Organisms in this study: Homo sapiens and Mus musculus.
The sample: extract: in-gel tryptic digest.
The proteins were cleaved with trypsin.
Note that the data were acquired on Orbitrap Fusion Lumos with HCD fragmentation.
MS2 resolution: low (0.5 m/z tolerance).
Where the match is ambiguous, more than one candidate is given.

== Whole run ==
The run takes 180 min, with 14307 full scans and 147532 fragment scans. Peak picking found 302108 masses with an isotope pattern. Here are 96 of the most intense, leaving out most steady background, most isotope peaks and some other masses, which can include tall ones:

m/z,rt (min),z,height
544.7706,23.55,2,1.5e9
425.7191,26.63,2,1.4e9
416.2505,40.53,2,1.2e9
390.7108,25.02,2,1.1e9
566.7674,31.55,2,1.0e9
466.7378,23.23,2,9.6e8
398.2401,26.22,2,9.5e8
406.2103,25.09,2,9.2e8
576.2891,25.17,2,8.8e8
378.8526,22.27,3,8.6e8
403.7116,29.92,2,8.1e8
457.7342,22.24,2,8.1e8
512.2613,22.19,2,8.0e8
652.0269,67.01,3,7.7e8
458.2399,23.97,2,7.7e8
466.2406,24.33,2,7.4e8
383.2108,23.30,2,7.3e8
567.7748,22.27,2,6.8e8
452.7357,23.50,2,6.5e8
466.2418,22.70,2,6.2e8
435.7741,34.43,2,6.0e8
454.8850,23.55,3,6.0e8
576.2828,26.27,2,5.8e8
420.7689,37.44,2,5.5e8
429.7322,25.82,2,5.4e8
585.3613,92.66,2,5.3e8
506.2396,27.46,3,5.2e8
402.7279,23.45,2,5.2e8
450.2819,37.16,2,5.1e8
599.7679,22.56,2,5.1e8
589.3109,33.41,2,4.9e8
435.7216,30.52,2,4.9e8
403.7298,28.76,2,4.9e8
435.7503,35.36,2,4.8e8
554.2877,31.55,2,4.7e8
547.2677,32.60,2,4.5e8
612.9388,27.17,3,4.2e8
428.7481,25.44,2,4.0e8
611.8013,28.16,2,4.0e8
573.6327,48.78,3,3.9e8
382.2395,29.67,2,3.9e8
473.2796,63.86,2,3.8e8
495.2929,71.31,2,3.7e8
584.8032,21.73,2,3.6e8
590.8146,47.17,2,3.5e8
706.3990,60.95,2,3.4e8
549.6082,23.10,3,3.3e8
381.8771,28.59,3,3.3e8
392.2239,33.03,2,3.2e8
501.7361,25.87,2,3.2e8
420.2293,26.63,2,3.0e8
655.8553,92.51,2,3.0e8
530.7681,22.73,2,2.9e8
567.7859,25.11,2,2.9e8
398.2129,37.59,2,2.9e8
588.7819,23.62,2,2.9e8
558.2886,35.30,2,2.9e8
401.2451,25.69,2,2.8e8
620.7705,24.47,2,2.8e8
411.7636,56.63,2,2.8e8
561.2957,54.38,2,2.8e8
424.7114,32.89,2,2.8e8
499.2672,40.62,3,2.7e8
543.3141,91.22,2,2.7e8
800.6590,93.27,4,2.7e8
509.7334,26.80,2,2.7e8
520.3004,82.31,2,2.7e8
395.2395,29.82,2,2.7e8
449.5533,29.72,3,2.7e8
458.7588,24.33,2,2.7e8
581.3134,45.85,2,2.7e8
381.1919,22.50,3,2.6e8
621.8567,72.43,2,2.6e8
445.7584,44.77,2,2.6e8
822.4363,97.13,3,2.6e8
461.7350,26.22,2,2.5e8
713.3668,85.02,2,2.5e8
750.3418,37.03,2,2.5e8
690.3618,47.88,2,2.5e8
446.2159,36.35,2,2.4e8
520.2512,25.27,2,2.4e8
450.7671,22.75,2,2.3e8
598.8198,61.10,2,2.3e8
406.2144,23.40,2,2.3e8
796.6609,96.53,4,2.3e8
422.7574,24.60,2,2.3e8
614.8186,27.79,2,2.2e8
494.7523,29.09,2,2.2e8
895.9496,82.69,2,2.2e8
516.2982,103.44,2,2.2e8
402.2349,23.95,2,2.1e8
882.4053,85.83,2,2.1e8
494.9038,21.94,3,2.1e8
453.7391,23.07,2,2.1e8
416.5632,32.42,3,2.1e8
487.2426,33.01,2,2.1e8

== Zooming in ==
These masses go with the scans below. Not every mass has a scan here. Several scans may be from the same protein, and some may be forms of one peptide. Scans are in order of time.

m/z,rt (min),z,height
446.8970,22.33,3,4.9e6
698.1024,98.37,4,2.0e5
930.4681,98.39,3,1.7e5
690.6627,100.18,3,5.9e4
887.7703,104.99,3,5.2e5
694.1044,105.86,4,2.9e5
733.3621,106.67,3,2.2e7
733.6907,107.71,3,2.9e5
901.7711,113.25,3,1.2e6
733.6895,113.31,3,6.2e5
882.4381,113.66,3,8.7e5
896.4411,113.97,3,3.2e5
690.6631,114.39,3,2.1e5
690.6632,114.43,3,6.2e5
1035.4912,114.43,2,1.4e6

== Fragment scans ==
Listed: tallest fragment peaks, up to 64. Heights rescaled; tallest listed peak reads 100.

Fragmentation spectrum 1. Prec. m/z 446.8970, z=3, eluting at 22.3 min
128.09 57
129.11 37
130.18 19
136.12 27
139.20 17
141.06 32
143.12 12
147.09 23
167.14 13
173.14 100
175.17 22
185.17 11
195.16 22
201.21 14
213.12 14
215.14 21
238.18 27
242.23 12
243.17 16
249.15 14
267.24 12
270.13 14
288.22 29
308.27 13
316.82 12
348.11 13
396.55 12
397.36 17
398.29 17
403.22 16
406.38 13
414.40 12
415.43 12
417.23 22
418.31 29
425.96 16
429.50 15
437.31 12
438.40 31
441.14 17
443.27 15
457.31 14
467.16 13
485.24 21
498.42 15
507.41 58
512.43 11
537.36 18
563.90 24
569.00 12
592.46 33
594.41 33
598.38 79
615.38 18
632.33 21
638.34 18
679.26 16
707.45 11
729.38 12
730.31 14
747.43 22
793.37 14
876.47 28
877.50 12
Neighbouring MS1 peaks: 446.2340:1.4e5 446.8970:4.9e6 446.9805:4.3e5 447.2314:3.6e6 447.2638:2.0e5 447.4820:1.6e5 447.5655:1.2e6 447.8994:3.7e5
Peak labels: 147.09 -> y1 +K | 417.23 -> y3 +NR | 632.33 -> y5 +SQ | 316.82 -> y5++ | 747.43 -> y6 +D | 876.47 -> y7 +E | 507.41 -> y8++ +H | 563.90 -> y9++ +I | 592.46 -> y10++ +G | 213.12 -> b2 +[+42.0106]-LG | 707.45 -> b6 | 195.16 -> b2-H2O | 128.09 -> a1 | 185.17 -> a2 | 441.14 -> precursor-H2O+++ | 877.50 -> y7 M+1
Leading candidate: [+42.0106]-LGIHEDSQNRK, 90%
Source protein: Heat shock protein HSP 90-alpha (HSP90AA1, P07900, Homo sapiens)

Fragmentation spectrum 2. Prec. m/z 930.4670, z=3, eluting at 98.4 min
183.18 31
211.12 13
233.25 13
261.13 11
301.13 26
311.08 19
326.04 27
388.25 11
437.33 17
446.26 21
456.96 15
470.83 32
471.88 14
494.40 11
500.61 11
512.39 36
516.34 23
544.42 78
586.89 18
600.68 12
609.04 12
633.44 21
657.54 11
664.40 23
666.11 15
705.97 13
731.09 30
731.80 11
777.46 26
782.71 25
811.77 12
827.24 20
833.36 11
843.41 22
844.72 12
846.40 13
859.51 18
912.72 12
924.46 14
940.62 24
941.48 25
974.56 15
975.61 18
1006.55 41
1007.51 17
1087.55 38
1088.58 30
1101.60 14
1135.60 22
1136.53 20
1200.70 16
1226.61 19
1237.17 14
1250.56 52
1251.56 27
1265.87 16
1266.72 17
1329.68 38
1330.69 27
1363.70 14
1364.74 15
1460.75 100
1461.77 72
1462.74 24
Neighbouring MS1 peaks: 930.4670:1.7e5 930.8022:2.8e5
Peak labels: 388.25 -> y3 +QLK | 516.34 -> y4 +Q | 843.41 -> y6 +C[+125.0477]V | 1006.55 -> y7 +Y | 1135.60 -> y8 +E | 1250.56 -> y9 +D | 1363.70 -> y10 +I | 1460.75 -> y11 +P | 731.09 -> y11++ | 664.40 -> b6 | 777.46 -> b7 +I | 940.62 -> b8 +Y | 470.83 -> b8++ | 1087.55 -> b9 +M[+15.9949] | 544.42 -> b9++ | 1200.70 -> b10 +I | 1329.68 -> b11 +E | 1265.87 -> b20++ | 924.46 -> precursor-H2O+++ | 1007.51 -> y7 M+1 | 1088.58 -> b9 M+1 | 1136.53 -> y8 M+1 | 1251.56 -> y9 M+1 | 1330.69 -> b11 M+1 | 1364.74 -> y10 M+1 | 1461.77 -> y11 M+1
Leading candidate: KHGLEVIYM[+15.9949]IEPIDEYC[+125.0477]VQQLK, 99%
Source protein: Heat shock protein HSP 90-alpha (HSP90AA1, P07900, Homo sapiens)

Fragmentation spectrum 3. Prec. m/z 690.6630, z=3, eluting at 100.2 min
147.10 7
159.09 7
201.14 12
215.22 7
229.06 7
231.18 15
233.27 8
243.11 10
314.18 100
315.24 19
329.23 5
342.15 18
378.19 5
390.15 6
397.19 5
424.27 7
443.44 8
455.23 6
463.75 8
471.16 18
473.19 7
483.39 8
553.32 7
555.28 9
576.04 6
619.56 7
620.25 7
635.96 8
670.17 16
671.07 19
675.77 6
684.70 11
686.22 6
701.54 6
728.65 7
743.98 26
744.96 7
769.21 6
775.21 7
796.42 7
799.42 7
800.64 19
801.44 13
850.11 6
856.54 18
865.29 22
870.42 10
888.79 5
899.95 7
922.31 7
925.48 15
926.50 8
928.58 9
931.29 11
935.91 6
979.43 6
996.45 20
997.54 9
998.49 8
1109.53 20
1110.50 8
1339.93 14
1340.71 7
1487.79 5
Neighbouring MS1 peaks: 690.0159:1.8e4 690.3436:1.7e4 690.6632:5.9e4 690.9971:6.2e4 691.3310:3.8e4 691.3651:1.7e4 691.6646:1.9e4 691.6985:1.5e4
Peak labels: 147.10 -> y1 +K | 424.27 -> y3 +NY | 553.32 -> y4 +E | 796.42 -> y6 +DK | 925.48 -> y7 +E | 996.45 -> y8 +A | 1109.53 -> y9 +L | 555.28 -> y9++ | 620.25 -> y10++ +E | 670.17 -> y11++ +T | 743.98 -> y12++ +F | 800.64 -> y13++ +L | 865.29 -> y14++ +E | 342.15 -> b2 +C[+125.0477]L | 471.16 -> b3 +E | 979.43 -> y8-NH3 | 201.14 -> a1 | 314.18 -> a2 | 684.70 -> precursor-H2O+++ | 926.50 -> y7 M+1 | 997.54 -> y8 M+1 | 1110.50 -> y9 M+1
Leading candidate: C[+125.0477]LELFTELAEDKENYK, 99%
Source protein: Heat shock protein HSP 90-alpha (HSP90AA1, P07900, Homo sapiens)

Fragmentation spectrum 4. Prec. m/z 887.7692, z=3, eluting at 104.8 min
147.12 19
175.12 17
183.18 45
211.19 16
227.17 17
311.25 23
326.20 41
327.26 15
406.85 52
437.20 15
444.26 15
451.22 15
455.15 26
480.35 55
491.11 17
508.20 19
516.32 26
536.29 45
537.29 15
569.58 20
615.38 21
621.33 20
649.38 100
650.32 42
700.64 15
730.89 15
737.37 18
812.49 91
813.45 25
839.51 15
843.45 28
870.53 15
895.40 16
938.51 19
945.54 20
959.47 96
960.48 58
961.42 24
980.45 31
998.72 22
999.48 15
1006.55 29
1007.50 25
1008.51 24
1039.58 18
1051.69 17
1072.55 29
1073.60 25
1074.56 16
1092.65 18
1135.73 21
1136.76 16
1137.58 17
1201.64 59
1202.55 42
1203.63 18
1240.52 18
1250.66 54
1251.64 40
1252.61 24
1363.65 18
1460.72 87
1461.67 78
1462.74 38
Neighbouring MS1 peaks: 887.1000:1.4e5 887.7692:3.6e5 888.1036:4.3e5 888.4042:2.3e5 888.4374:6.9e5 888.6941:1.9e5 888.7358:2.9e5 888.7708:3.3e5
Against scan 2, the neutral mass is about 128.09 Da lighter. Recurring here: that scan's y4, y6, y7, y9, y10, y11 and y11++. Shifted by that mass, divided by the ion's charge: scan 2's b6 to 536.29 (b5 here), b7 to 649.38 (b6 here), b8 to 812.49 (b7 here), b8++ to 406.85 (b7++ here), b9 to 959.47 (b8 here).
Peak labels: 147.12 -> y1 +K | 516.32 -> y4 +QQL | 615.38 -> y5 +V | 843.45 -> y6 +C[+125.0477] | 1006.55 -> y7 +Y | 1250.66 -> y9 +DE | 1363.65 -> y10 +I | 1460.72 -> y11 +P | 730.89 -> y11++ | 437.20 -> b4 | 536.29 -> b5 +V | 649.38 -> b6 +I | 812.49 -> b7 +Y | 406.85 -> b7++ | 959.47 -> b8 +M[+15.9949] | 480.35 -> b8++ | 1072.55 -> b9 +I | 1137.58 -> b18++ | 1201.64 -> b10 or b19++ | 537.29 -> b5 M+1 | 650.32 -> b6 M+1 | 813.45 -> b7 M+1 | 960.48 -> b8 M+1 | 1251.64 -> y9 M+1 | 1461.67 -> y11 M+1
Leading candidate: HGLEVIYM[+15.9949]IEPIDEYC[+125.0477]VQQLK, 99%
Source protein: Heat shock protein HSP 90-alpha (HSP90AA1, P07900, Homo sapiens)

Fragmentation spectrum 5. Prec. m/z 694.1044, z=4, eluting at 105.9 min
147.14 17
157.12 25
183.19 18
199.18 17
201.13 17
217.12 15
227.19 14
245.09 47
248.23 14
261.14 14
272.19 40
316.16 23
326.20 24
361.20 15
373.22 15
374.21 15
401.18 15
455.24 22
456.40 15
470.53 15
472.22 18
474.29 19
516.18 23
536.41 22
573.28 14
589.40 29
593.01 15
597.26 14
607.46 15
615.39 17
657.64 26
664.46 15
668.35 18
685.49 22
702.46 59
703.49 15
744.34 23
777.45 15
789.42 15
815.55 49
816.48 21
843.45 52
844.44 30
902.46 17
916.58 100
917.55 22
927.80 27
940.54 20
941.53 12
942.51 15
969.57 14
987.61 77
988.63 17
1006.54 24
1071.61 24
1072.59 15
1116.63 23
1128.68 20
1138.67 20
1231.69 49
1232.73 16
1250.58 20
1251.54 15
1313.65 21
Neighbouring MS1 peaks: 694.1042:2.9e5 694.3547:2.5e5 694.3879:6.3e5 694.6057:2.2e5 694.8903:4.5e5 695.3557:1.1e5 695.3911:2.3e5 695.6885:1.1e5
Relative to scan 2, the neutral mass is about 15.99 Da lighter. Shared peaks include scan 2's b6, b7, b8, y4, y6, y7 and y9. Moved by the same mass, divided by the ion's charge: scan 2's b9 to 1071.61, b9++ to 536.41, b11 to 1313.65.
Peak labels: 147.14 -> y1 +K | 516.18 -> y4 +QQL | 615.39 -> y5 +V | 843.45 -> y6 +C[+125.0477] | 1006.54 -> y7 +Y | 1250.58 -> y9 +DE | 664.46 -> b6 | 777.45 -> b7 +I | 940.54 -> b8 +Y | 1071.61 -> b9 +M | 536.41 -> b9++ | 593.01 -> b10++ +I | 1313.65 -> b11 +E | 657.64 -> b11++ | 248.23 -> b2-H2O | 844.44 -> y6 M+1 | 941.53 -> b8 M+1 | 1072.59 -> b9 M+1 | 1251.54 -> y9 M+1
Leading candidate: KHGLEVIYMIEPIDEYC[+125.0477]VQQLK, 99%
Source protein: Heat shock protein HSP 90-alpha (HSP90AA1, P07900, Homo sapiens)

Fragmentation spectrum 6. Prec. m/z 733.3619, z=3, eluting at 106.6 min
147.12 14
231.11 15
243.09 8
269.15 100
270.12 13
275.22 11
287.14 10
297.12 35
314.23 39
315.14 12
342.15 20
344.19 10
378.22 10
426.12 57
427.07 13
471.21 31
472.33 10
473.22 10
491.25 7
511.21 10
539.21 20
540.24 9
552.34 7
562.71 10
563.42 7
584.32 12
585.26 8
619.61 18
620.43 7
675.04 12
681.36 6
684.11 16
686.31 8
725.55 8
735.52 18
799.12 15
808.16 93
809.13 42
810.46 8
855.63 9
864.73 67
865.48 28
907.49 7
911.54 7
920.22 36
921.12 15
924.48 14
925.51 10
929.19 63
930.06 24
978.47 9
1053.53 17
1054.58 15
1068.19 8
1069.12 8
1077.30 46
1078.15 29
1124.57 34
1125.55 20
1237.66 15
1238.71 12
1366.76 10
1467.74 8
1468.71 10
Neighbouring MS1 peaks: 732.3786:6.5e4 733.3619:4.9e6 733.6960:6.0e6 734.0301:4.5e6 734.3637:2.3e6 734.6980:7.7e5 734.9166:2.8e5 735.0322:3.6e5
Against scan 3, this peptide measures about 128.10 Da heavier. Recurring here: that scan's b2, b3 and y1. Shifted by that mass: scan 3's y3 to 552.34 (y4 here), y4 to 681.36 (y5 here), y6 to 924.48 (y7 here), y7 to 1053.53 (y8 here), y8 to 1124.57 (y9 here).
Peak labels: 147.12 -> y1 +K | 275.22 -> y2 +K | 552.34 -> y4 +NY | 681.36 -> y5 +E | 924.48 -> y7 +DK | 1053.53 -> y8 +E | 1124.57 -> y9 +A | 562.71 -> y9++ | 1237.66 -> y10 +L | 1366.76 -> y11 +E | 684.11 -> y11++ | 1467.74 -> y12 +T | 808.16 -> y13++ +F | 539.21 -> y13+++ | 864.73 -> y14++ +L | 929.19 -> y15++ +E | 342.15 -> b2 +C[+125.0477]L | 471.21 -> b3 +E | 584.32 -> b4 +L | 907.49 -> y7-NH3 | 675.04 -> y11-H2O++ | 725.55 -> y12-H2O++ | 799.12 -> y13-H2O++ | 855.63 -> y14-H2O++ | 686.31 -> b11-H2O++ | 314.23 -> a2 | 619.61 -> y10++ or y15+++ | 472.33 -> b3 M+1 | 925.51 -> y7 M+1 | 1125.55 -> y9 M+1 | 1238.71 -> y10 M+1
Leading candidate: C[+125.0477]LELFTELAEDKENYKK, 99%
Source protein: Heat shock protein HSP 90-alpha (HSP90AA1, P07900, Homo sapiens)

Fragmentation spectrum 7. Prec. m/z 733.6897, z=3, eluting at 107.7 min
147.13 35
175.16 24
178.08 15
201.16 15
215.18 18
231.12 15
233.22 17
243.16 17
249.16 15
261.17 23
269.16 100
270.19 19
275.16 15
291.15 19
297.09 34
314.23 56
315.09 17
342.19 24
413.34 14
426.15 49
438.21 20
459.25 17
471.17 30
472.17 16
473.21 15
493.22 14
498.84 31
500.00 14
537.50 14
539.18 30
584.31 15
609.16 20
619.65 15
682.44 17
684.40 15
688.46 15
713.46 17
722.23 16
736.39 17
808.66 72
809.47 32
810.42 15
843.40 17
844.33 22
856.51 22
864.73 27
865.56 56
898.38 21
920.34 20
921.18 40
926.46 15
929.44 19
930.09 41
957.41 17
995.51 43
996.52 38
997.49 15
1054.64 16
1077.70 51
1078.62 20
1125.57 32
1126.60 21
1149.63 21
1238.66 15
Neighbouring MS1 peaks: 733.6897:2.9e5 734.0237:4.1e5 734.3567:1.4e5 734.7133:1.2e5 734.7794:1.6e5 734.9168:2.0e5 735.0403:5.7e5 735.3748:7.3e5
Relative to scan 6, the neutral mass is about 0.98 Da heavier. The peaks in common include that scan's b2, b3, b4, y1, y2, y11++, y13++ and y15++.
Peak labels: 147.13 -> y1 +K | 275.16 -> y2 +K | 438.21 -> y3 +Y | 682.44 -> y5 +EN[+0.9840] | 1054.64 -> y8 +EDK | 1125.57 -> y9 +A | 1238.66 -> y10 +L | 684.40 -> y11++ +E | 808.66 -> y13++ +FT | 929.44 -> y15++ +EL | 342.19 -> b2 +C[+125.0477]L | 471.17 -> b3 +E | 584.31 -> b4 +L | 201.16 -> a1 | 314.23 -> a2 | 1126.60 -> y9 M+1
Leading candidate: C[+125.0477]LELFTELAEDKEN[+0.9840]YKK, 95%
Source protein: Heat shock protein HSP 90-alpha (HSP90AA1, P07900, Homo sapiens)

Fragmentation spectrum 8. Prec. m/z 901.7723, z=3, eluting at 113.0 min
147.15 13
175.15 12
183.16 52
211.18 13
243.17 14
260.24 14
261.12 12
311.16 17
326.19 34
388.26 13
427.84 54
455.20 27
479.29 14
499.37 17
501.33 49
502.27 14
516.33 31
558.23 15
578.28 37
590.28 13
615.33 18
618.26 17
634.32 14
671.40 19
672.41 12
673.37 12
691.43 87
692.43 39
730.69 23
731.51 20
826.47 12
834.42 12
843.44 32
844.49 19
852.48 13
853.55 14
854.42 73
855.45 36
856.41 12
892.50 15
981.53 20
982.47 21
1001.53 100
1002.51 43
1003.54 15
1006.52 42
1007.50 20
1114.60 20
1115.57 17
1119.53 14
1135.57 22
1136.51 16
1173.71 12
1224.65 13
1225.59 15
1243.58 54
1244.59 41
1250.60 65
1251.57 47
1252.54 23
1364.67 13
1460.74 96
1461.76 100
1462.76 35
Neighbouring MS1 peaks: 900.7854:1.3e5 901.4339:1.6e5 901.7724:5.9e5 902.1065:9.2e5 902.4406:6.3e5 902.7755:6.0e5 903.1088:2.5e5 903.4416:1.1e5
Peak labels: 147.15 -> y1 +K | 260.24 -> y2 +L | 388.26 -> y3 +Q | 516.33 -> y4 +Q | 615.33 -> y5 +V | 843.44 -> y6 +C[+125.0477] | 1006.52 -> y7 +Y | 1135.57 -> y8 +E | 1250.60 -> y9 +D | 1460.74 -> y11 +PI | 730.69 -> y11++ | 479.29 -> b4 | 578.28 -> b5 +V | 691.43 -> b6 +I | 854.42 -> b7 +Y | 427.84 -> b7++ | 1001.53 -> b8 +M[+15.9949] | 501.33 -> b8++ | 1114.60 -> b9 +I | 1243.58 -> b10 +E | 243.17 -> y2-NH3 | 499.37 -> y4-NH3 | 673.37 -> b6-H2O or y10-H2O++ | 826.47 -> y6-NH3 or a7 | 692.43 -> b6 M+1 | 844.49 -> y6 M+1 | 855.45 -> b7 M+1 | 1002.51 -> b8 M+1 | 1007.50 -> y7 M+1 | 1115.57 -> b9 M+1 | 1136.51 -> y8 M+1 | 1244.59 -> b10 M+1 | 1251.57 -> y9 M+1 | 1461.76 -> y11 M+1
Leading candidate: [+42.0106]-HGLEVIYM[+15.9949]IEPIDEYC[+125.0477]VQQLK, 25%
Source protein: Heat shock protein HSP 90-alpha (HSP90AA1, P07900, Homo sapiens), if the peptide is right

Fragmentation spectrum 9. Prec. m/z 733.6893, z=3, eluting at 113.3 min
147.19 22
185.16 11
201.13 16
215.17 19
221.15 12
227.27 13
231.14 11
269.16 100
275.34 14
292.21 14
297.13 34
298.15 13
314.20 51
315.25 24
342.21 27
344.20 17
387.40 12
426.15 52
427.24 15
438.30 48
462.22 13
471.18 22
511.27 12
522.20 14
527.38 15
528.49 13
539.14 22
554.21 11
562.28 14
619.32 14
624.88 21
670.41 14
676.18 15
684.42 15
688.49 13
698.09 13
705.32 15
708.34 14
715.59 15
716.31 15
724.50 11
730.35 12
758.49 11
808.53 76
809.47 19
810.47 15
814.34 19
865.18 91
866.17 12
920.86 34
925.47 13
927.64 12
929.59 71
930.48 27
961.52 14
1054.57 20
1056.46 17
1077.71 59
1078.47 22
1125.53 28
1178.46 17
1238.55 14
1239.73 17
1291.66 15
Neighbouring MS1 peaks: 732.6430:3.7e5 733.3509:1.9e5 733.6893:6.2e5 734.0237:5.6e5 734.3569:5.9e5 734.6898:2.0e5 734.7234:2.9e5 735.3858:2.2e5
Same precursor as scan 7, but 6 min later. Shared peaks include scan 7's y2, y3, y8, y9, y10, y11++, y13++ and y15++.
Peak labels: 147.19 -> y1 +K | 275.34 -> y2 +K | 438.30 -> y3 +Y | 810.47 -> y6 +KEN[+0.9840] | 925.47 -> y7 +D | 1054.57 -> y8 +E | 1125.53 -> y9 +A | 1238.55 -> y10 +L | 684.42 -> y11++ +E | 808.53 -> y13++ +FT | 865.18 -> y14++ +L | 929.59 -> y15++ +E | 342.21 -> b2 +C[+125.0477]L | 471.18 -> b3 +E | 961.52 -> b7 | 201.13 -> a1 | 314.20 -> a2
Leading candidate: C[+125.0477]LELFTELAEDKEN[+0.9840]YKK, 95%
Source protein: Heat shock protein HSP 90-alpha (HSP90AA1, P07900, Homo sapiens)

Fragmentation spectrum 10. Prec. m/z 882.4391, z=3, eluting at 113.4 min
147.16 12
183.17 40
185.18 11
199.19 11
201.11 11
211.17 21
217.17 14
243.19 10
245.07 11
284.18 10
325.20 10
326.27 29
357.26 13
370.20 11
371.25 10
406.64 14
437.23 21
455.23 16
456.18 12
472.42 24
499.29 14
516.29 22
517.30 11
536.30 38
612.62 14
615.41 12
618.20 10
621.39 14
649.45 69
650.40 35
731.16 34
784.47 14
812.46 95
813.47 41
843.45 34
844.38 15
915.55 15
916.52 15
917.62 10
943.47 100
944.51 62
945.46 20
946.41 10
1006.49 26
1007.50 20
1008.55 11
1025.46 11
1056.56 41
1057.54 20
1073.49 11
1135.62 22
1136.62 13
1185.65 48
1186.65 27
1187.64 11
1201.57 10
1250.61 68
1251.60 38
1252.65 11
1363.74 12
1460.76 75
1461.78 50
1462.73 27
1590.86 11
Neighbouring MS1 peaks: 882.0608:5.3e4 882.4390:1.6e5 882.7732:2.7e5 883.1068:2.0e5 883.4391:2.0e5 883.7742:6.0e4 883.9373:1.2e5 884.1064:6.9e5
Against scan 4, this peptide measures about 15.99 Da lighter. Shared peaks include that scan's y4, y5, y6, y7, y9, y10, y11 and y11++. Shifted by that mass, divided by the ion's charge: scan 4's b8 to 943.47, b8++ to 472.42, b9 to 1056.56.
Peak labels: 147.16 -> y1 +K | 516.29 -> y4 +QQL | 615.41 -> y5 +V | 843.45 -> y6 +C[+125.0477] | 1006.49 -> y7 +Y | 1135.62 -> y8 +E | 1250.61 -> y9 +D | 1363.74 -> y10 +I | 1460.76 -> y11 +P | 731.16 -> y11++ | 437.23 -> b4 | 536.30 -> b5 +V | 649.45 -> b6 +I | 325.20 -> b6++ | 812.46 -> b7 +Y | 406.64 -> b7++ | 943.47 -> b8 +M | 472.42 -> b8++ | 1056.56 -> b9 +I | 1185.65 -> b10 +E | 243.19 -> y2-NH3 | 370.20 -> y3-H2O | 499.29 -> y4-NH3 | 621.39 -> a6 | 784.47 -> a7 | 650.40 -> b6 M+1 | 813.47 -> b7 M+1 | 844.38 -> y6 M+1 | 944.51 -> b8 M+1 | 1007.50 -> y7 M+1 | 1057.54 -> b9 M+1 | 1136.62 -> y8 M+1 | 1186.65 -> b10 M+1 | 1251.60 -> y9 M+1 | 1461.78 -> y11 M+1
Leading candidate: HGLEVIYMIEPIDEYC[+125.0477]VQQLK, 99%
Source protein: Heat shock protein HSP 90-alpha (HSP90AA1, P07900, Homo sapiens)

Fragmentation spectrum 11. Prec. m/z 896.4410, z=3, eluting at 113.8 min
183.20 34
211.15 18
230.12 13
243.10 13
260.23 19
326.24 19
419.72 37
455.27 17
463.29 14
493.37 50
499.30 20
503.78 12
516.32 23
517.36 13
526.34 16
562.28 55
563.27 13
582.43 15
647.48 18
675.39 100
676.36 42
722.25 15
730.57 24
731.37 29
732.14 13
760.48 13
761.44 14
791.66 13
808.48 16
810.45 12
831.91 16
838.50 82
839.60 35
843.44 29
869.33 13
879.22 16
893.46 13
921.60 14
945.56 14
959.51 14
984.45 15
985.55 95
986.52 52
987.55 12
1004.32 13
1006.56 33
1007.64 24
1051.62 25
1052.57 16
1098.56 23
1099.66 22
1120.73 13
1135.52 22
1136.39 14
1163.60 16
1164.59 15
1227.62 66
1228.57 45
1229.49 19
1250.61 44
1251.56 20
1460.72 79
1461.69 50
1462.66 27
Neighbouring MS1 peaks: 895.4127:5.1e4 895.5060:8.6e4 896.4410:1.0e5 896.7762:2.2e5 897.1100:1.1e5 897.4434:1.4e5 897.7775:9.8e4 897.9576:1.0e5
Relative to scan 4, this peptide measures about 26.02 Da heavier. Recurring here: that scan's y4, y6, y7, y9 and y11. Shifted by that mass, divided by the ion's charge: scan 4's b4 to 463.29, b5 to 562.28, b6 to 675.39, b7 to 838.50, b7++ to 419.72.
Peak labels: 260.23 -> y2 +LK | 516.32 -> y4 +QQ | 843.44 -> y6 +C[+125.0477]V | 1006.56 -> y7 +Y | 503.78 -> y7++ | 1135.52 -> y8 +E | 1250.61 -> y9 +D | 1460.72 -> y11 +PI | 463.29 -> b4 | 562.28 -> b5 +V | 675.39 -> b6 +I | 838.50 -> b7 +Y | 419.72 -> b7++ | 985.55 -> b8 +M[+15.9949] | 493.37 -> b8++ | 1098.56 -> b9 +I | 1227.62 -> b10 +E | 499.30 -> y4-NH3 | 810.45 -> a7 | 563.27 -> b5 M+1 | 676.36 -> b6 M+1 | 839.60 -> b7 M+1 | 986.52 -> b8 M+1 | 1007.64 -> y7 M+1 | 1136.39 -> y8 M+1 | 1228.57 -> b10 M+1 | 1251.56 -> y9 M+1 | 1461.69 -> y11 M+1
Leading candidate: [+26.0157]-HGLEVIYM[+15.9949]IEPIDEYC[+125.0477]VQQLK, 55%
Source protein: Heat shock protein HSP 90-alpha (HSP90AA1, P07900, Homo sapiens), if the peptide is right

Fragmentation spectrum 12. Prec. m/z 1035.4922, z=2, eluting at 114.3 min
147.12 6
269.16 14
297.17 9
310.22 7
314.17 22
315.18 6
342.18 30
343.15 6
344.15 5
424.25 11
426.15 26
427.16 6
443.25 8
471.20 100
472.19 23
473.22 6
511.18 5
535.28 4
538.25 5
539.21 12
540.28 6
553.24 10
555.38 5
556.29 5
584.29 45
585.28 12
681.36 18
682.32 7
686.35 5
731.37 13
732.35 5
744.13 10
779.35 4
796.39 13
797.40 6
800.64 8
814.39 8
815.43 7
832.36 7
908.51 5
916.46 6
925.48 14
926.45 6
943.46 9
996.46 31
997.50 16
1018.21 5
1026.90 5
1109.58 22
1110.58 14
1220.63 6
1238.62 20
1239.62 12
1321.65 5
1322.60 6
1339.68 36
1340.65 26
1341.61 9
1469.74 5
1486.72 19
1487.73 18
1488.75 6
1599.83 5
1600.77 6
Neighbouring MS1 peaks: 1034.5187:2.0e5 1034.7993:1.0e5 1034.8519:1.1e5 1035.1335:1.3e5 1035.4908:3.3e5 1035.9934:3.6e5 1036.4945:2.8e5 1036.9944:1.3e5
The same neutral mass as scan 3, at another charge, but 14 min later. The peaks in common include that scan's y4, y6, y7, y8, y9, y9++, y12++ and y13++.
Peak labels: 147.12 -> y1 +K | 310.22 -> y2 +Y | 424.25 -> y3 +N | 553.24 -> y4 +E | 681.36 -> y5 +K | 796.39 -> y6 +D | 925.48 -> y7 +E | 996.46 -> y8 +A | 1109.58 -> y9 +L | 555.38 -> y9++ | 1238.62 -> y10 +E | 1339.68 -> y11 +T | 1486.72 -> y12 +F | 744.13 -> y12++ | 1599.83 -> y13 +L | 800.64 -> y13++ | 342.18 -> b2 +C[+125.0477]L | 471.20 -> b3 +E | 584.29 -> b4 +L | 731.37 -> b5 +F | 832.36 -> b6 +T | 535.28 -> y4-H2O | 779.35 -> y6-NH3 | 908.51 -> y7-NH3 | 1220.63 -> y10-H2O | 1321.65 -> y11-H2O | 1322.60 -> y11-NH3 | 1469.74 -> y12-NH3 | 814.39 -> b6-H2O | 943.46 -> b7-H2O | 314.17 -> a2 | 443.25 -> a3 | 556.29 -> a4 | 472.19 -> b3 M+1 | 585.28 -> b4 M+1 | 682.32 -> y5 M+1 | 732.35 -> b5 M+1 | 797.40 -> y6 M+1 | 926.45 -> y7 M+1 | 997.50 -> y8 M+1 | 1110.58 -> y9 M+1 | 1239.62 -> y10 M+1 | 1340.65 -> y11 M+1 | 1487.73 -> y12 M+1
Leading candidate: C[+125.0477]LELFTELAEDKENYK, 99%
Source protein: Heat shock protein HSP 90-alpha (HSP90AA1, P07900, Homo sapiens)

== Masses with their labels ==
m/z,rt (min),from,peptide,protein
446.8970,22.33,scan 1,[+42.0106]-LGIHEDSQNRK,HSP90AA1
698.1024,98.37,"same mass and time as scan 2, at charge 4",KHGLEVIYM[+15.9949]IEPIDEYC[+125.0477]VQQLK,HSP90AA1
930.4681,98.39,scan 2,KHGLEVIYM[+15.9949]IEPIDEYC[+125.0477]VQQLK,HSP90AA1
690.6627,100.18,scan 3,C[+125.0477]LELFTELAEDKENYK,HSP90AA1
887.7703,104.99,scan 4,HGLEVIYM[+15.9949]IEPIDEYC[+125.0477]VQQLK,HSP90AA1
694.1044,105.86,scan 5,KHGLEVIYMIEPIDEYC[+125.0477]VQQLK,HSP90AA1
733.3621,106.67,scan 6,C[+125.0477]LELFTELAEDKENYKK,HSP90AA1
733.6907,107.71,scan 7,C[+125.0477]LELFTELAEDKEN[+0.9840]YKK,HSP90AA1
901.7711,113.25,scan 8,[+42.0106]-HGLEVIYM[+15.9949]IEPIDEYC[+125.0477]VQQLK (only a guess),"HSP90AA1, if the peptide is right"
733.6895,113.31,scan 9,C[+125.0477]LELFTELAEDKEN[+0.9840]YKK,HSP90AA1
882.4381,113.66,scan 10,HGLEVIYMIEPIDEYC[+125.0477]VQQLK,HSP90AA1
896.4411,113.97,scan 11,[+26.0157]-HGLEVIYM[+15.9949]IEPIDEYC[+125.0477]VQQLK (uncertain),"HSP90AA1, if the peptide is right"
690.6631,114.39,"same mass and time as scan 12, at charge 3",C[+125.0477]LELFTELAEDKENYK,HSP90AA1
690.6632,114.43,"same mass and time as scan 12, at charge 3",C[+125.0477]LELFTELAEDKENYK,HSP90AA1
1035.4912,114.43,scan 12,C[+125.0477]LELFTELAEDKENYK,HSP90AA1

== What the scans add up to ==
- Scans 1, 2, 3, 4, 5, 6, 7, 9, 10 and 12: 5 peptides of Heat shock protein HSP 90-alpha (HSP90AA1, P07900, Homo sapiens). These scans cover residues 420-436, 447-457 and 513-534 of its 732 residues. Scans 8 and 11 may belong here too.